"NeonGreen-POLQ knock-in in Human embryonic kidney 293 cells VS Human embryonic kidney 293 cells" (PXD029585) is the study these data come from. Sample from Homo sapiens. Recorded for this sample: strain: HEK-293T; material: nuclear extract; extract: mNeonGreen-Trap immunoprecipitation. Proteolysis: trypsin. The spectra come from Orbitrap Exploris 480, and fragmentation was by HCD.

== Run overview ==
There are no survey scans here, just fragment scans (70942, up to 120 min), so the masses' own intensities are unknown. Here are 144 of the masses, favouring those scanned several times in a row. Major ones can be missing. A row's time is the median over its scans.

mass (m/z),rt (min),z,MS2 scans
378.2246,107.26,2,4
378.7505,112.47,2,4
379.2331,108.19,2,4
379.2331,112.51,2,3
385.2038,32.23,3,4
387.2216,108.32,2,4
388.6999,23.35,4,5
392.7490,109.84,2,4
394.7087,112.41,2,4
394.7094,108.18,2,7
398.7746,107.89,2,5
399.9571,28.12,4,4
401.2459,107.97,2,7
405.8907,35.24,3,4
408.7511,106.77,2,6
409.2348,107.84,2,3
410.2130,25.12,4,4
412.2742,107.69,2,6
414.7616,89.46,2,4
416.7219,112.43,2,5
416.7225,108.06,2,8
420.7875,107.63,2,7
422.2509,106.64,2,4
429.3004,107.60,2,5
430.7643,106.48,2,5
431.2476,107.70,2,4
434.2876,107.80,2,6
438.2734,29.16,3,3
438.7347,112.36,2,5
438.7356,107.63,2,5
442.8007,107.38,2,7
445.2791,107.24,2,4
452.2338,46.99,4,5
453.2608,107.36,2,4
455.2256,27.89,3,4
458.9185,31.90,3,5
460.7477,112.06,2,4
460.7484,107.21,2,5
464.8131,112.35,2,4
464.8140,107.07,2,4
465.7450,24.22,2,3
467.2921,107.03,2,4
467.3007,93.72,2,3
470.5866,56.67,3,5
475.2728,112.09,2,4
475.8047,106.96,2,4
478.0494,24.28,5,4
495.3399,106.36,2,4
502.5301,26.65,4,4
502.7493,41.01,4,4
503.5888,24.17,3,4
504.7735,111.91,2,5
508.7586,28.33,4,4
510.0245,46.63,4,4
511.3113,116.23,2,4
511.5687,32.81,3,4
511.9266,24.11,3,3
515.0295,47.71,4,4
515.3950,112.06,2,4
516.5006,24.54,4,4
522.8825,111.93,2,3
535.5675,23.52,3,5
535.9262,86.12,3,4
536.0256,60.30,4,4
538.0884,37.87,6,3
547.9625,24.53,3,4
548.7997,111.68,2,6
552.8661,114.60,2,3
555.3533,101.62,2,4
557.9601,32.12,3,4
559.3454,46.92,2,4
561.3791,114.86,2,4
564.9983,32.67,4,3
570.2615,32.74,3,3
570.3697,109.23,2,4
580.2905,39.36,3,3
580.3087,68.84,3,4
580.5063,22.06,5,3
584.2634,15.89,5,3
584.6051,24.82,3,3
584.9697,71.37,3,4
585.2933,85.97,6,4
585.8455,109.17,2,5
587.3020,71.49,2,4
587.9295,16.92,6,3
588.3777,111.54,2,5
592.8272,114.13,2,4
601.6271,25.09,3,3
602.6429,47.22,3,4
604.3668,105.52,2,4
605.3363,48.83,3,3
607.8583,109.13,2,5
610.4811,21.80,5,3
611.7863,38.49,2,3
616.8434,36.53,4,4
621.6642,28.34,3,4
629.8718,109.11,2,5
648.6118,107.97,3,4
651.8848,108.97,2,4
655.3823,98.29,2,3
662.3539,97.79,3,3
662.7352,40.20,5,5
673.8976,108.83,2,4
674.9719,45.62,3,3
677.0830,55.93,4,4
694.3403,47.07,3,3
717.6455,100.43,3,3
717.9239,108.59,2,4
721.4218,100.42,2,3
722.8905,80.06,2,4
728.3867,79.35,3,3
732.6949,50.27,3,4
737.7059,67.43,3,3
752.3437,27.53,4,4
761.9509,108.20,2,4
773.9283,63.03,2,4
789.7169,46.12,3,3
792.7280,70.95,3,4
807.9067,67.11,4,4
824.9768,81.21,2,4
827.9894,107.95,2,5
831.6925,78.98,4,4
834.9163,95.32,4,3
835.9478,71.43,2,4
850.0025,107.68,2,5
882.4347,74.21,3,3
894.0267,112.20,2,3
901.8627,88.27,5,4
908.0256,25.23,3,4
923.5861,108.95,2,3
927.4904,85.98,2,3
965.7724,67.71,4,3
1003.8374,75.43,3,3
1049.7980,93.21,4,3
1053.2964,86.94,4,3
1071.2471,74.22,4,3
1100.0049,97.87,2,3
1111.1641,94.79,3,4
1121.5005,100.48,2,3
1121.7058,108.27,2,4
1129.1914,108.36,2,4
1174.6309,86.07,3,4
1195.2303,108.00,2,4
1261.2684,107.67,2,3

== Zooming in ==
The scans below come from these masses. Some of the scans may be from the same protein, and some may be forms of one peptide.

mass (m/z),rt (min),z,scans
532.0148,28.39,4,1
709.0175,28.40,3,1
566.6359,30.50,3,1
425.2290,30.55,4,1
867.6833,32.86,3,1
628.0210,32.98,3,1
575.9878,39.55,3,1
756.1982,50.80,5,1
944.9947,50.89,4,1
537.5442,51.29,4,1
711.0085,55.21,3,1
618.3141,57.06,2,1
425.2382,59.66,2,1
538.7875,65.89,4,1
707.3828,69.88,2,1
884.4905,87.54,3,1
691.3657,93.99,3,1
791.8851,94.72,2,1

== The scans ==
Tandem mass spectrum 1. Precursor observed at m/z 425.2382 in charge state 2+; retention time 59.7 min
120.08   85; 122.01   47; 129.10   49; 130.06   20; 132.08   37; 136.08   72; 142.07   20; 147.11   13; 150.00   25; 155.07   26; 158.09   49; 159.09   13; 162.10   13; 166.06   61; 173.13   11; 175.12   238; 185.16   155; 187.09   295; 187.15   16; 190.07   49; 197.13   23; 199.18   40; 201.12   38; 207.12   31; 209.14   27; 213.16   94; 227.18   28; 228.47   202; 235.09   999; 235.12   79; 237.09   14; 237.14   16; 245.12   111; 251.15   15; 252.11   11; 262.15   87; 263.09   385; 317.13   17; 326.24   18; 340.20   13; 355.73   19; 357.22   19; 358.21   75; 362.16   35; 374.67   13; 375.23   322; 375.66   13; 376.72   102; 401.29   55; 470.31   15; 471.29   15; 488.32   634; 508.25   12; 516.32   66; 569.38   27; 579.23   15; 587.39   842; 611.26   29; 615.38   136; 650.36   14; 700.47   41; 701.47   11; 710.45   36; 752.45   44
Marked peaks: -
Candidates, best first: unknown

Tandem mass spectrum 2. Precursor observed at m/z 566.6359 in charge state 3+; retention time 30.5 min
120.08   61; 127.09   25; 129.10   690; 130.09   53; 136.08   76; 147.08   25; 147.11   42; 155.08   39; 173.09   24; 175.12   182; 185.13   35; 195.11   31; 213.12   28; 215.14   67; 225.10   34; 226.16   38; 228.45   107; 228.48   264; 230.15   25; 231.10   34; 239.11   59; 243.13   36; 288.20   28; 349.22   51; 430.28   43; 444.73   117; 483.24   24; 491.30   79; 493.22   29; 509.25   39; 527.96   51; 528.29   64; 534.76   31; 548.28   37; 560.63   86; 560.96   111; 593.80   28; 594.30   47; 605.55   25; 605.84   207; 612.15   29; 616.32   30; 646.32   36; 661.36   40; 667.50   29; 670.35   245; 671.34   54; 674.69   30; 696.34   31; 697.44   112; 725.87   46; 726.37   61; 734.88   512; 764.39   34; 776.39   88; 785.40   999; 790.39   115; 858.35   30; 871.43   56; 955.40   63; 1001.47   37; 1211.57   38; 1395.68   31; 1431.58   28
Marked peaks: internal PG-CO at 127.09; internal PG at 155.08; y1 at 175.12; internal LA at 185.13; b2-NH3 at 213.12; b2 at 230.15; internal TE at 231.10; y7 2+ at 349.22; y4 at 430.28; y10 2+ at 491.30; parent-H2O 3+ at 560.63; parent-NH3 3+ at 560.96; y13 2+ at 605.84; y14-H2O 2+ at 661.36; y14 2+ at 670.35; y7 at 697.44; y15-H2O 2+ at 725.87; y15-NH3 2+ at 726.37; y15 2+ at 734.88; y16-H2O 2+ at 776.39; y16 2+ at 785.40; b10 at 1001.47
Candidates, best first: {"KTEEGGDRGAPGLALAR": "99%"}
Protein: MAP/microtubule affinity-regulating kinase 4 (MARK4, Q96L34)

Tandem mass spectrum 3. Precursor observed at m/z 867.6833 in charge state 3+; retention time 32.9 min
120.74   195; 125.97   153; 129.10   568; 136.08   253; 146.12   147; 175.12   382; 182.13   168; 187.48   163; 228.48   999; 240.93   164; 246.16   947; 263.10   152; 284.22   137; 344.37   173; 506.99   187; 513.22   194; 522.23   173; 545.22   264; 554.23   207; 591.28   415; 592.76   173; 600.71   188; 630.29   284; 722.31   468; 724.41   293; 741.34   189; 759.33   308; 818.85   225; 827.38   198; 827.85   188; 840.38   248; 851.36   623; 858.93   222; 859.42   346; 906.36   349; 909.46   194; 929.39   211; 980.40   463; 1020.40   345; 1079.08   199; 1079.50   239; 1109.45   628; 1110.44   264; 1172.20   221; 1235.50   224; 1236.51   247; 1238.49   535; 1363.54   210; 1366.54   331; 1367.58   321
Marked peaks: y1 at 175.12; y2 at 246.16; b9-H2O 2+ at 545.22; b9 2+ at 554.23; y5 at 591.28; b5 at 630.29; y6 at 722.31; b6 at 759.33; y7 at 851.36; b7 at 906.36; y8 at 980.40; b8 at 1020.40; y9 at 1109.45; b10 at 1235.50; y20 2+ at 1236.51; y10 at 1238.49; b11 at 1363.54; y11 at 1366.54
Candidates, best first: {"ESRQEEM(ox)NSQQEEEEMETDAR": "99%"}
Protein: Splicing factor 3B subunit 2 (SF3B2, Q13435)

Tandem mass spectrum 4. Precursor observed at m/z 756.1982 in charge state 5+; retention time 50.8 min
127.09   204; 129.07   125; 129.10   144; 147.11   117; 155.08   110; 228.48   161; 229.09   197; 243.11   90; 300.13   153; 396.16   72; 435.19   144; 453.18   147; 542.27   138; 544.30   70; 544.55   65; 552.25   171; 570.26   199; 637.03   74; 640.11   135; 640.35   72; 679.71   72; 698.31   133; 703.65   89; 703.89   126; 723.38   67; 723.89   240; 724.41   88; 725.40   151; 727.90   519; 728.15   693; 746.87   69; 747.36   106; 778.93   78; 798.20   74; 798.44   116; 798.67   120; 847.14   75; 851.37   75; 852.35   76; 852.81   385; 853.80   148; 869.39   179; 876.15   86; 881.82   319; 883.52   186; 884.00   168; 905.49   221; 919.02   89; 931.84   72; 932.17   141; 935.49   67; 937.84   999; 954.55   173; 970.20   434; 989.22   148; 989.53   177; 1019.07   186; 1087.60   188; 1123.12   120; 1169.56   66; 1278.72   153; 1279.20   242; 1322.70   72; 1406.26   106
Marked peaks: internal GP-CO at 127.09; b2 at 129.07; y1-H2O at 129.10; y1 at 147.11; internal GP at 155.08; internal GGGG at 229.09; b4 at 243.11; b5 at 300.13; b7-H2O at 396.16; b8-H2O at 453.18; a9 at 542.27; b9-H2O at 552.25; b9 at 570.26; y19 3+ at 679.71; b10 at 698.31; y20 3+ at 725.40; b12-H2O at 851.37; b12-NH3 at 852.35; y24 3+ at 852.81; b12 at 869.39; y25 3+ at 881.82; y16 2+ at 883.52; y26 3+ at 905.49; y17 2+ at 919.02; y27 3+ at 937.84; y18 2+ at 954.55; y28 3+ at 970.20; y29 3+ at 989.22; y19 2+ at 1019.07; y20 2+ at 1087.60; y21 2+ at 1123.12; y24 2+ at 1278.72; y27 2+ at 1406.26
Candidates, best first: {"AGGGGGGGVQNGPPASPTLAHEAAPLPAGRPRPTTNLFTK": "90%"}
Protein: MAP/microtubule affinity-regulating kinase 4 (MARK4, Q96L34)

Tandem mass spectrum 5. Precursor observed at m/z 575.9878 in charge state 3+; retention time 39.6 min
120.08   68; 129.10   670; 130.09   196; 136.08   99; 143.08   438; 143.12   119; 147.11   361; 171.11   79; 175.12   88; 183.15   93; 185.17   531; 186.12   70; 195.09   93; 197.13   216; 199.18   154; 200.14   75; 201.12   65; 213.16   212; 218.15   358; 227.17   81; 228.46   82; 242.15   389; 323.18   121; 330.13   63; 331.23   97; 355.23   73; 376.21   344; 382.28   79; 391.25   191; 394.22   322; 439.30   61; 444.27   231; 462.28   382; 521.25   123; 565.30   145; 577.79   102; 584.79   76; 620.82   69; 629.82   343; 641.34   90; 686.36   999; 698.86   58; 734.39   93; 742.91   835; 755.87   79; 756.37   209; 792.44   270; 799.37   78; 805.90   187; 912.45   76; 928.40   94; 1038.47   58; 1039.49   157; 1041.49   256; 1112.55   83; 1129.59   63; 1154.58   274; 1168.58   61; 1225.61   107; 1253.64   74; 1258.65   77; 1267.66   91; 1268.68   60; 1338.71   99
Marked peaks: y1-H2O at 129.10; y1-NH3 at 130.09; b2 at 143.08; internal AV-CO at 143.12; y1 at 147.11; internal AV at 171.11; internal VL-CO at 185.17; internal LL-CO at 199.18; y2-H2O at 200.14; y2-NH3 at 201.12; internal VL at 213.16; y2 at 218.15; internal LL at 227.17; b3 at 242.15; y3 at 331.23; b4 at 355.23; y9 2+ at 565.30; y10-H2O 2+ at 620.82; y10 2+ at 629.82; y11 2+ at 686.36; y12-NH3 2+ at 734.39; y12 2+ at 742.91; y13 2+ at 792.44; y9 at 1129.59; y10 at 1258.65
Candidates, best first: {"AAVLLEQERQQEIAK": "99%"}
Protein: Splicing factor 3B subunit 2 (SF3B2, Q13435)

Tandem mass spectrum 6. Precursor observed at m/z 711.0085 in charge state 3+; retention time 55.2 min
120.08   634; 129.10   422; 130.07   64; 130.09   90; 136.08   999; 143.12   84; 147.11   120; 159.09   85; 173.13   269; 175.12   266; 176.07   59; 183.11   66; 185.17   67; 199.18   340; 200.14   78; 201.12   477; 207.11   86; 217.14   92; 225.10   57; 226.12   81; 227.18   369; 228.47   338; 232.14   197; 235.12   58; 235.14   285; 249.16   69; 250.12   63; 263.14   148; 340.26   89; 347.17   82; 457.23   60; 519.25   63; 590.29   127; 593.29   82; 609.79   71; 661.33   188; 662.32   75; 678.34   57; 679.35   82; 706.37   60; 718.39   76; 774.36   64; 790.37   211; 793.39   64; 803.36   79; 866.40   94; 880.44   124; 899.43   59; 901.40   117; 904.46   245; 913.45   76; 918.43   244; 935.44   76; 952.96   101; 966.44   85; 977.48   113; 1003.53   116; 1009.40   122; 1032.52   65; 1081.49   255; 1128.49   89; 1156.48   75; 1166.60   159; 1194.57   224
Marked peaks: y1-H2O at 129.10; y1-NH3 at 130.09; Imm-Y at 136.08; y1 at 147.11; Imm-W at 159.09; a2 at 235.14; b2 at 263.14; y6 at 718.39; y16 2+ at 899.43; y7 at 904.46; y8 at 1003.53; b11 at 1128.49; y9 at 1166.60
Candidates, best first: {"VYASSGDGEVYVWDVNSRK": "90%"}
Protein: U3 small nucleolar RNA-associated protein 18 homolog (UTP18, Q9Y5J1)

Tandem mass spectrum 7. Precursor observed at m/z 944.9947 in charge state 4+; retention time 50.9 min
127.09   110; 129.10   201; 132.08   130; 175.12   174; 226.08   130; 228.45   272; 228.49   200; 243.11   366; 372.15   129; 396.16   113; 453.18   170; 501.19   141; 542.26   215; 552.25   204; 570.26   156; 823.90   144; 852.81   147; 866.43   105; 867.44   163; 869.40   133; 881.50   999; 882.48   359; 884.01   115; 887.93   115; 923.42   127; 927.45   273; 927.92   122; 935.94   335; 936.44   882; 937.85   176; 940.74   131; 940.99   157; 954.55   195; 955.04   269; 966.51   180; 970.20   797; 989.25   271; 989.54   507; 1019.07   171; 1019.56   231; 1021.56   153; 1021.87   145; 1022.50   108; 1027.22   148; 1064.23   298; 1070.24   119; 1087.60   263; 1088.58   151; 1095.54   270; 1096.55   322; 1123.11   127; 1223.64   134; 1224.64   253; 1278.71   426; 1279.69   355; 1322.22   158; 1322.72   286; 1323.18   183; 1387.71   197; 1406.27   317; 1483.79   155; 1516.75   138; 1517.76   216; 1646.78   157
Same neutral mass as scan 4, at another charge and at about the same time. Recurring here: that scan's y19 2+, y20 2+, y21 2+, y24 2+, y24 3+, y27 2+, y27 3+ and y28 3+.
Marked peaks: y1-H2O at 129.10; b4 at 243.11; b7-H2O at 396.16; b8-H2O at 453.18; b9-H2O at 552.25; b9 at 570.26; y24 3+ at 852.81; b12 at 869.40; y27 3+ at 937.85; parent-NH3 4+ at 940.74; parent-NH3 4+ M+1 at 940.99; y18 2+ at 954.55; y28 3+ at 970.20; y19 2+ at 1019.07; y30 3+ at 1027.22; y20 2+ at 1087.60; y21 2+ at 1123.11; y24 2+ at 1278.71; y25 2+ at 1322.22; y25 2+ M+1 at 1322.72; y27 2+ at 1406.27
Candidates, best first: {"AGGGGGGGVQNGPPASPTLAHEAAPLPAGRPRPTTNLFTK": "90%"}
Protein: MAP/microtubule affinity-regulating kinase 4 (MARK4, Q96L34)

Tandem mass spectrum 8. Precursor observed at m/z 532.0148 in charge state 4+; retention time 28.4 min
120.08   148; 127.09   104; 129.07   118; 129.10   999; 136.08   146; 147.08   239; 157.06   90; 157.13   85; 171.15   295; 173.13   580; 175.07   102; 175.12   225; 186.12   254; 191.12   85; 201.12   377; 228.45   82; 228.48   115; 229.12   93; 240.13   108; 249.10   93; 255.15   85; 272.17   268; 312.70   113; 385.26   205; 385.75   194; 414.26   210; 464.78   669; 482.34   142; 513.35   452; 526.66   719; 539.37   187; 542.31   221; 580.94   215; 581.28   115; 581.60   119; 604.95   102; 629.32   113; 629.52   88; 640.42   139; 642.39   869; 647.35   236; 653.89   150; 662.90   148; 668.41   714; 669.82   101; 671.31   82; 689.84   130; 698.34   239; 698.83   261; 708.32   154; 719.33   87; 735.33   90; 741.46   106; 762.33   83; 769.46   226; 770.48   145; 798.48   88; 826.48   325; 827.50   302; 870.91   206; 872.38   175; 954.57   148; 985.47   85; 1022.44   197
Marked peaks: a2 at 173.13; y1 at 175.12; b2 at 201.12; y17 3+ at 580.94; y7 at 647.35; y17 2+ at 870.91
Candidates, best first: {"TVLAPGNDRNSDTHGTLGSGR": "60%"}
Protein: MAP/microtubule affinity-regulating kinase 4 (MARK4, Q96L34), if the peptide is right

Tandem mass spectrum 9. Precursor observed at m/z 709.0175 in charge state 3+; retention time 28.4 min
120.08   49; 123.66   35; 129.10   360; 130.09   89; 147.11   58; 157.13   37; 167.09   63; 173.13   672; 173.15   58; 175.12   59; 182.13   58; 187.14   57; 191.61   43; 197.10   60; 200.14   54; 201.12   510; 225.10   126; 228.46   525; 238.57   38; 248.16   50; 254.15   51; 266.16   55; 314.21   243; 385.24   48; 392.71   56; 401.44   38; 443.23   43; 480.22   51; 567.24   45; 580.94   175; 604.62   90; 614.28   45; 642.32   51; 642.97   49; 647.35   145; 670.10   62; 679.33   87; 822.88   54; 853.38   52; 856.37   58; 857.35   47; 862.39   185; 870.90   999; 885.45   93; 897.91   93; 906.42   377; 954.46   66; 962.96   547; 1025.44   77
Marked peaks: a2 at 173.13; y1 at 175.12; b2 at 201.12; b3 at 314.21; b4 at 385.24; y8 2+ at 392.71; y9 2+ at 443.23; y18 3+ at 604.62; y19 3+ at 642.32; y7 at 647.35; y13 2+ at 679.33; y17-NH3 2+ at 862.39; y17 2+ at 870.90; y9 at 885.45; y18-NH3 2+ at 897.91; y18 2+ at 906.42; y19-NH3 2+ at 954.46; y19 2+ at 962.96
Candidates, best first: {"TVLAPGNDRNSDTHGTLGSGR": "90%"}
Protein: MAP/microtubule affinity-regulating kinase 4 (MARK4, Q96L34)

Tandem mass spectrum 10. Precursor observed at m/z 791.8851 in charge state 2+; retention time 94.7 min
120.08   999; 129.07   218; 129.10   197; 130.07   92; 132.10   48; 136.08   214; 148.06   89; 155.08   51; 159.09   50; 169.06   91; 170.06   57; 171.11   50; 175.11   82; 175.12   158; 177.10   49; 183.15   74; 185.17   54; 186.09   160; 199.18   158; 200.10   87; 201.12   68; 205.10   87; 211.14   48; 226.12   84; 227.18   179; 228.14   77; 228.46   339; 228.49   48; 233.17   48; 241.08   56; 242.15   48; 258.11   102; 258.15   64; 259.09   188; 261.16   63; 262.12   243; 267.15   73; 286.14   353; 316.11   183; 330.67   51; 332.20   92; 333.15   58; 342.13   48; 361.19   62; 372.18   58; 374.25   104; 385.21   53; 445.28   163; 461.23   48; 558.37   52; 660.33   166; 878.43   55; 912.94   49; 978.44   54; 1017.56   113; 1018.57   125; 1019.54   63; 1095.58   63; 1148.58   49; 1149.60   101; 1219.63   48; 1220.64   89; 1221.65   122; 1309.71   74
Marked peaks: Imm-F at 120.08; y1 at 148.06; a2 at 199.18; b2 at 227.18; y2-H2O at 258.11; y2-NH3 at 259.09; internal GFG at 262.12; y3-NH3 at 316.11; internal LFA at 332.20; internal IEE at 372.18; b3 at 374.25; b4 at 445.28; b5 at 558.37
Candidates, best first: {"LLFAIEETEGFGQE": "85%"}
Protein: E3 ubiquitin-protein ligase Itchy homolog (ITCH, Q96J02) (or a close relative)

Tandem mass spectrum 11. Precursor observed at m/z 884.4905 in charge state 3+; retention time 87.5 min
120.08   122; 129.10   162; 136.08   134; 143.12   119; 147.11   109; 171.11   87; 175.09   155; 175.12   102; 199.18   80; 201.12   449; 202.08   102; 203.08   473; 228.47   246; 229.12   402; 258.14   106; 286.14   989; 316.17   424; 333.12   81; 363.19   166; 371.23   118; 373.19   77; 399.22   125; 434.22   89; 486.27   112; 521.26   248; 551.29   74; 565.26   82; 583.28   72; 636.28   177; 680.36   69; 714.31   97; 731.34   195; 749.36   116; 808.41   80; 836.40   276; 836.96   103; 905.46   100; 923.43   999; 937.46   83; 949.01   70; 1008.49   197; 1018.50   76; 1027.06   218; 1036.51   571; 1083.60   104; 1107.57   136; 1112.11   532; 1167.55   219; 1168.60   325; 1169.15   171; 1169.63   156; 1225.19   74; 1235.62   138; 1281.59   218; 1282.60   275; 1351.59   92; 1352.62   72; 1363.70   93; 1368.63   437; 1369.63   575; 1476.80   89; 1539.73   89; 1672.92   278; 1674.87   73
Marked peaks: Imm-F at 120.08; a2 at 175.09; y1 at 175.12; b2 at 203.08; b3 at 316.17; b5 at 486.27; y5 at 680.36; y6 at 808.41; y14 2+ at 836.96; y7 at 937.46; y16 2+ at 949.01; y8 at 1008.49; y18 2+ at 1027.06; y19 2+ at 1083.60; y9 at 1107.57; y20 2+ at 1112.11; y22 2+ at 1225.19; y10 at 1235.62; y11 at 1363.70; y12 at 1476.80; y14 at 1672.92
Candidates, best first: {"MALIGLGVSHPVLKQVAEQFLNMR": "99%"}
Protein: Cytochrome b-c1 complex subunit 2, mitochondrial (UQCRC2, P22695)
Apparently also in the isolation window: DLGLSNMISSLDSASEK [z=2] - y1 at 147.11; b2 at 229.12; b3 at 286.14; y3 at 363.19; b4 at 399.22; y4 at 434.22; y5 at 521.26; y6 at 636.28; b7 at 731.34; y7 at 749.36; y8 at 836.40; y9 at 923.43; y10 at 1036.51; y11 at 1167.55; y12 at 1281.59; y13 at 1368.63

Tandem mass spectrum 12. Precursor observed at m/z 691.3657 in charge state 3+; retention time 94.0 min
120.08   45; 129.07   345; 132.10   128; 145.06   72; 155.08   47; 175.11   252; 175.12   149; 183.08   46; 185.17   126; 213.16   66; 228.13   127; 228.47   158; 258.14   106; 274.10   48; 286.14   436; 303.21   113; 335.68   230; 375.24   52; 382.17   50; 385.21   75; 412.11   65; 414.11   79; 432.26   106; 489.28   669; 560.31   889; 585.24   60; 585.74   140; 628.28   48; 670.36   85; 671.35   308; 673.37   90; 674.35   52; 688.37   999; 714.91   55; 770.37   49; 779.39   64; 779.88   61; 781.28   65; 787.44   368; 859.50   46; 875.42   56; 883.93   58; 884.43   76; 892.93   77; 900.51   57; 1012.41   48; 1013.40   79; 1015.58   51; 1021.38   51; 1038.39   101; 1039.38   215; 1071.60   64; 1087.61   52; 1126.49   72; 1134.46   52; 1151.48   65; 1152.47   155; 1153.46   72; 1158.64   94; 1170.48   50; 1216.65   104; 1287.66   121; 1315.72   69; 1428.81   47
Marked peaks: b2 at 145.06; y1 at 175.12; b3 at 274.10; y2 at 303.21; y12 2+ at 714.91; y7 at 859.50; y9 at 1087.61; y10 at 1216.65; y11 at 1315.72; y12 at 1428.81
Candidates, best first: {"SGEEAAVLVEDLTQVLDKR": "90%"}
Protein: Zinc finger and SCAN domain-containing protein 22 (ZSCAN22, P10073)

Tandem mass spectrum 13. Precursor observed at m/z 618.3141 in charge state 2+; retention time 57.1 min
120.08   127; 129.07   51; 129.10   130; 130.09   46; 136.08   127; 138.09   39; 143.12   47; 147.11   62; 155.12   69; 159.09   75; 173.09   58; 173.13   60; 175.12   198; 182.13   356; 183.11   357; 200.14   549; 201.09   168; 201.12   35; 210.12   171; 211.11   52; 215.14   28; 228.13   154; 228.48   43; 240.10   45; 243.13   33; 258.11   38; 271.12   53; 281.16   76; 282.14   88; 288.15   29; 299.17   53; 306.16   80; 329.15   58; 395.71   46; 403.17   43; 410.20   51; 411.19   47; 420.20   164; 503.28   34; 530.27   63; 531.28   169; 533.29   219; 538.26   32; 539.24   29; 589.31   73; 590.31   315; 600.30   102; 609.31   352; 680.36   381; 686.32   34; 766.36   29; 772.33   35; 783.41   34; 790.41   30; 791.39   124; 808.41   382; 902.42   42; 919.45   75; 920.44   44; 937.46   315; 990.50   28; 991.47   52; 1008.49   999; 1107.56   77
Relative to scan 11, this peptide measures about 1415.84 Da lighter. The peaks in common include scan 11's y1, y5, y6, y7, y8 and y9.
Marked peaks: Imm-F at 120.08; internal AE-CO at 173.09; y1 at 175.12; a2 at 200.14; internal AE at 201.09; b2-H2O at 210.12; b2-NH3 at 211.11; b2 at 228.13; internal EQ-H2O at 240.10; internal EQ at 258.11; b3-H2O at 281.16; b3-NH3 at 282.14; y2-H2O at 288.15; b3 at 299.17; y2 at 306.16; internal AEQ at 329.15; y3-NH3 at 403.17; b4-H2O at 410.20; b4-NH3 at 411.19; y3 at 420.20; y4 at 533.29; b5-H2O at 538.26; b5-NH3 at 539.24; parent-H2O 2+ at 609.31; y5 at 680.36; y6-NH3 at 791.39; y6 at 808.41; y7-H2O at 919.45; y7-NH3 at 920.44; y7 at 937.46; y8-NH3 at 991.47; y8 at 1008.49; y9 at 1107.56
Candidates, best first: {"QVAEQFLNMR": "99%"}
Protein: Cytochrome b-c1 complex subunit 2, mitochondrial (UQCRC2, P22695)

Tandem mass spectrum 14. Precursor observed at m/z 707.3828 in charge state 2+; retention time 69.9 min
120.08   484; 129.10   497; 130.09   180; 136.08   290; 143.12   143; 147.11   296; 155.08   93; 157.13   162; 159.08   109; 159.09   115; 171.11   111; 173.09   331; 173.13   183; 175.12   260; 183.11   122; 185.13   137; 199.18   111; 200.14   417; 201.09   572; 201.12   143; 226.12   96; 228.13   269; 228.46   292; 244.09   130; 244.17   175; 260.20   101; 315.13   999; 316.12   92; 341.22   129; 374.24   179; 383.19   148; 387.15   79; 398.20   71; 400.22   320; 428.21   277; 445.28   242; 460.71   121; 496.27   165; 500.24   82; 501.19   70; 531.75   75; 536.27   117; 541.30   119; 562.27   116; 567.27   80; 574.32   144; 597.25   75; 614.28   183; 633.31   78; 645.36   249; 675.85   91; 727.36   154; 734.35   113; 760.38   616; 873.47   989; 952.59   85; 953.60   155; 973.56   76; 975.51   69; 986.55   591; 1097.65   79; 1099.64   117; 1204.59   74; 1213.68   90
Marked peaks: y1-H2O at 129.10; y1-NH3 at 130.09; y1 at 147.11; a2 at 173.09; internal NL-CO at 200.14; b2 at 201.09; internal NL at 228.13; internal EN at 244.09; y2 at 260.20; b3 at 315.13; internal NLL at 341.22; y3 at 374.24; internal DAEA at 387.15; a4 at 400.22; b4 at 428.21; y4 at 445.28; b5 at 541.30; y5 at 574.32; y6 at 645.36; y7 at 760.38; y8 at 873.47; y9 at 986.55; y10 at 1099.64; y11 at 1213.68
Candidates, best first: {"AENLLLDAEANIK": "99%"}
Protein: MAP/microtubule affinity-regulating kinase 4 (MARK4, Q96L34)

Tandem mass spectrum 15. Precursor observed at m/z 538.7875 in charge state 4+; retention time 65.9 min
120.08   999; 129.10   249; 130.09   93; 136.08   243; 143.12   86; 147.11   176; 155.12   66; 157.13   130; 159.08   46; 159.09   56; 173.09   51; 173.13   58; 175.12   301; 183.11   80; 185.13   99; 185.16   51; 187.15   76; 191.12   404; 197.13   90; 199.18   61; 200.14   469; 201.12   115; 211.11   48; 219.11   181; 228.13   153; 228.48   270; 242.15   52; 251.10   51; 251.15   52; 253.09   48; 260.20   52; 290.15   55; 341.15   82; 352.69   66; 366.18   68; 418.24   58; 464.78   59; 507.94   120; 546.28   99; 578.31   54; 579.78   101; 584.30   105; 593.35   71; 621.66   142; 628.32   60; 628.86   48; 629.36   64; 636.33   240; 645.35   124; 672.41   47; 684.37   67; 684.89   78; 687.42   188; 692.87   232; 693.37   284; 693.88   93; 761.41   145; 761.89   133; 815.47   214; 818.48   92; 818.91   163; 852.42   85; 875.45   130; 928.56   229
Marked peaks: Imm-F at 120.08; internal AL-CO at 157.13; y1 at 175.12; internal AL at 185.13; a2 at 191.12; b2 at 219.11; internal HL at 251.15; internal DH at 253.09; b3 at 290.15; y5 2+ at 352.69; internal LDH at 366.18; y12 3+ at 507.94; y13 3+ at 546.28; y9 2+ at 579.78; y15 3+ at 621.66; y10 2+ at 636.33; y16 3+ at 645.35; y11 2+ at 692.87; y11 2+ M+1 at 693.37; y12 2+ at 761.41; y13 2+ at 818.91; y14 2+ at 875.45
Candidates, best first: {"AFALLDHLITHSEERPFR": "99%"}
Protein: Zinc finger protein 584 (ZNF584, Q8IVC4)
Apparently also in the isolation window: NLEASAVIQGLVKDR [z=3] - b2 at 228.13; y3 at 418.24; y6 at 687.42; y7 at 815.47; y8 at 928.56

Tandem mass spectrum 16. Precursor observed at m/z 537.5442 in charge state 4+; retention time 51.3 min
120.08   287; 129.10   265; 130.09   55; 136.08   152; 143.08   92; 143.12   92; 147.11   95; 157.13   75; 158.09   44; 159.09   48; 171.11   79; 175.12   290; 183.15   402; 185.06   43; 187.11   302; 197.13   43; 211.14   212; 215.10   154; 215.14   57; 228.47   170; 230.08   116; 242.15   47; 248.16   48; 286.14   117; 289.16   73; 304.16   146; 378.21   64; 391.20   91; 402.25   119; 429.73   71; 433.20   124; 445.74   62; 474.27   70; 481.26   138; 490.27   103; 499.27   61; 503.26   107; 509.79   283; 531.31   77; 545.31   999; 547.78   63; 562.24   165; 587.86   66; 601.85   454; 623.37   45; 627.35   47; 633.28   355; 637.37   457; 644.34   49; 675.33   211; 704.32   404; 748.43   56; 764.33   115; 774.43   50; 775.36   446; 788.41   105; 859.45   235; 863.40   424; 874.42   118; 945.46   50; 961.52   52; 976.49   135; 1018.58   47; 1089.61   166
Marked peaks: internal AA at 143.08; internal AV-CO at 143.12; y1-NH3 at 158.09; internal AV at 171.11; y1 at 175.12; internal AVA at 242.15; y2 at 304.16; y3 at 433.20; b10 2+ at 474.27; b11 2+ at 509.79; b12 2+ at 545.31; y4 at 562.24; b13 2+ at 601.85; y5 at 633.28; b14 2+ at 637.37; y6 at 704.32; y7 at 775.36; y8 at 874.42; y9 at 945.46; b11 at 1018.58; b12 at 1089.61
Candidates, best first: {"KPPARPSAAAAAIAVAAAEEER": "99%"}
Protein: U3 small nucleolar RNA-associated protein 18 homolog (UTP18, Q9Y5J1)

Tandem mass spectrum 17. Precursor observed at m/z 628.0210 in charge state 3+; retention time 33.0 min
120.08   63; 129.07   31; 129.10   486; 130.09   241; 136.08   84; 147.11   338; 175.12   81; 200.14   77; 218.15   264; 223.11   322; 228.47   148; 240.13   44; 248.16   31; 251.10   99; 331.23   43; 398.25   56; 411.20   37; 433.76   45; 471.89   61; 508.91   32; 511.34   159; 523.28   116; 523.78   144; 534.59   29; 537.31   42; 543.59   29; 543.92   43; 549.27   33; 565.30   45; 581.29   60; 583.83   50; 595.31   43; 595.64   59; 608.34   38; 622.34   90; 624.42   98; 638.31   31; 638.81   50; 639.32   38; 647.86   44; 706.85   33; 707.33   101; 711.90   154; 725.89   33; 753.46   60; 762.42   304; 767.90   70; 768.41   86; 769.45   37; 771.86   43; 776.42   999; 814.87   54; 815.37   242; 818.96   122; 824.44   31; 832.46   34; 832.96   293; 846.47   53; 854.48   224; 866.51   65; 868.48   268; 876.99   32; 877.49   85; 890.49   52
Relative to scan 5, this peptide measures about 156.10 Da heavier. Shared peaks include that scan's y1, y2, y3 and y9 2+. Moved by the same mass: scan 5's b3 to 398.25 (b4 here), b4 to 511.34 (b5 here).
Marked peaks: y1-H2O at 129.10; y1-NH3 at 130.09; y1 at 147.11; y2-H2O at 200.14; y2 at 218.15; y3 at 331.23; b4 at 398.25; b5 at 511.34; y9 2+ at 565.30; b10 2+ at 583.83; parent-NH3 3+ at 622.34; b6 at 624.42; b11 2+ at 647.86; b12 2+ at 711.90; b7 at 753.46; b13-NH3 2+ at 767.90; b13 2+ at 776.42; y14-H2O 2+ at 818.96; b14-NH3 2+ at 824.44; b14 2+ at 832.96; y7-H2O at 854.48; b15 2+ at 868.48
Candidates, best first: {"RAAVLLEQERQQEIAK": "99%"}
Protein: Splicing factor 3B subunit 2 (SF3B2, Q13435)

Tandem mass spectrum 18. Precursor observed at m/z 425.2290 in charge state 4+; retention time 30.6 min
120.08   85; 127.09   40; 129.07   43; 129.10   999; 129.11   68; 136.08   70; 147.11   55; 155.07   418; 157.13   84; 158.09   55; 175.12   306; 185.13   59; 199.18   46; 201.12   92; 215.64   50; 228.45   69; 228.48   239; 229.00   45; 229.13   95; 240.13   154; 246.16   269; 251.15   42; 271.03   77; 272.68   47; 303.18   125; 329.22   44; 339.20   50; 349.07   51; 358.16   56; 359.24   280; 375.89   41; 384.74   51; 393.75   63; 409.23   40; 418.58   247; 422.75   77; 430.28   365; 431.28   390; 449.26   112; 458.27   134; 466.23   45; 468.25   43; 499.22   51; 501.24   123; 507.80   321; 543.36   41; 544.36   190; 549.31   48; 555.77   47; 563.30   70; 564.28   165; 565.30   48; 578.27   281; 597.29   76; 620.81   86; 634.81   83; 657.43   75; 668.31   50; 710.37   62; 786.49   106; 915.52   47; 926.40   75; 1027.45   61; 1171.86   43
Marked peaks: Imm-R at 129.11; y1-NH3 at 158.09; y1 at 175.12; y4 2+ at 215.64; y2 at 246.16; internal APGL at 339.20; y3 at 359.24; y8 2+ at 384.74; y4 at 430.28; b10 2+ at 501.24; y5 at 543.36; b12 2+ at 578.27; b13 2+ at 634.81
Candidates, best first: {"KTEEGGDRGAPGLALAR": "90%"}
Protein: MAP/microtubule affinity-regulating kinase 4 (MARK4, Q96L34)

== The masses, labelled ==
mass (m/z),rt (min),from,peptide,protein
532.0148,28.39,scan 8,TVLAPGNDRNSDTHGTLGSGR (uncertain),"MARK4, if the peptide is right"
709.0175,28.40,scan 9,TVLAPGNDRNSDTHGTLGSGR,MARK4
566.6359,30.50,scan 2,KTEEGGDRGAPGLALAR,MARK4
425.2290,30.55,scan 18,KTEEGGDRGAPGLALAR,MARK4
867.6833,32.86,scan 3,ESRQEEM(ox)NSQQEEEEMETDAR,SF3B2
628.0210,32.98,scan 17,RAAVLLEQERQQEIAK,SF3B2
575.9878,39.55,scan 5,AAVLLEQERQQEIAK,SF3B2
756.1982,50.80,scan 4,AGGGGGGGVQNGPPASPTLAHEAAPLPAGRPRPTTNLFTK,MARK4
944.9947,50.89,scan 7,AGGGGGGGVQNGPPASPTLAHEAAPLPAGRPRPTTNLFTK,MARK4
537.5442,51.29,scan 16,KPPARPSAAAAAIAVAAAEEER,UTP18
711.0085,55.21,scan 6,VYASSGDGEVYVWDVNSRK,UTP18
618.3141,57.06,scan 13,QVAEQFLNMR,UQCRC2
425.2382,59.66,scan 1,unknown,-
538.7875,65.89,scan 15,AFALLDHLITHSEERPFR,ZNF584
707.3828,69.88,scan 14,AENLLLDAEANIK,MARK4
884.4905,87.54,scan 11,MALIGLGVSHPVLKQVAEQFLNMR,UQCRC2
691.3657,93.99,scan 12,SGEEAAVLVEDLTQVLDKR,ZSCAN22
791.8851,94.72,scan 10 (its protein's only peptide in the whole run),LLFAIEETEGFGQE,ITCH (or a close relative) (rests on one peptide)

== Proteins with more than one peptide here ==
- Scans 2, 4, 7, 9, 14 and 18: 4 peptides of MAP/microtubule affinity-regulating kinase 4 (MARK4, Q96L34). These scans cover residues 5-25, 184-196, 370-386 and 579-618 of its 752 residues. Scan 8 may belong here too.
- Scans 3, 5 and 17: 3 peptides of Splicing factor 3B subunit 2 (SF3B2, Q13435). These scans cover residues 183-198 and 281-301 of its 895 residues.
- Scans 6 and 16: 2 peptides of U3 small nucleolar RNA-associated protein 18 homolog (UTP18, Q9Y5J1). These scans cover residues 49-70 and 397-415 of its 556 residues.
- Scans 11 and 13: 2 peptides of Cytochrome b-c1 complex subunit 2, mitochondrial (UQCRC2, P22695). These scans cover residues 218-241 of its 453 residues.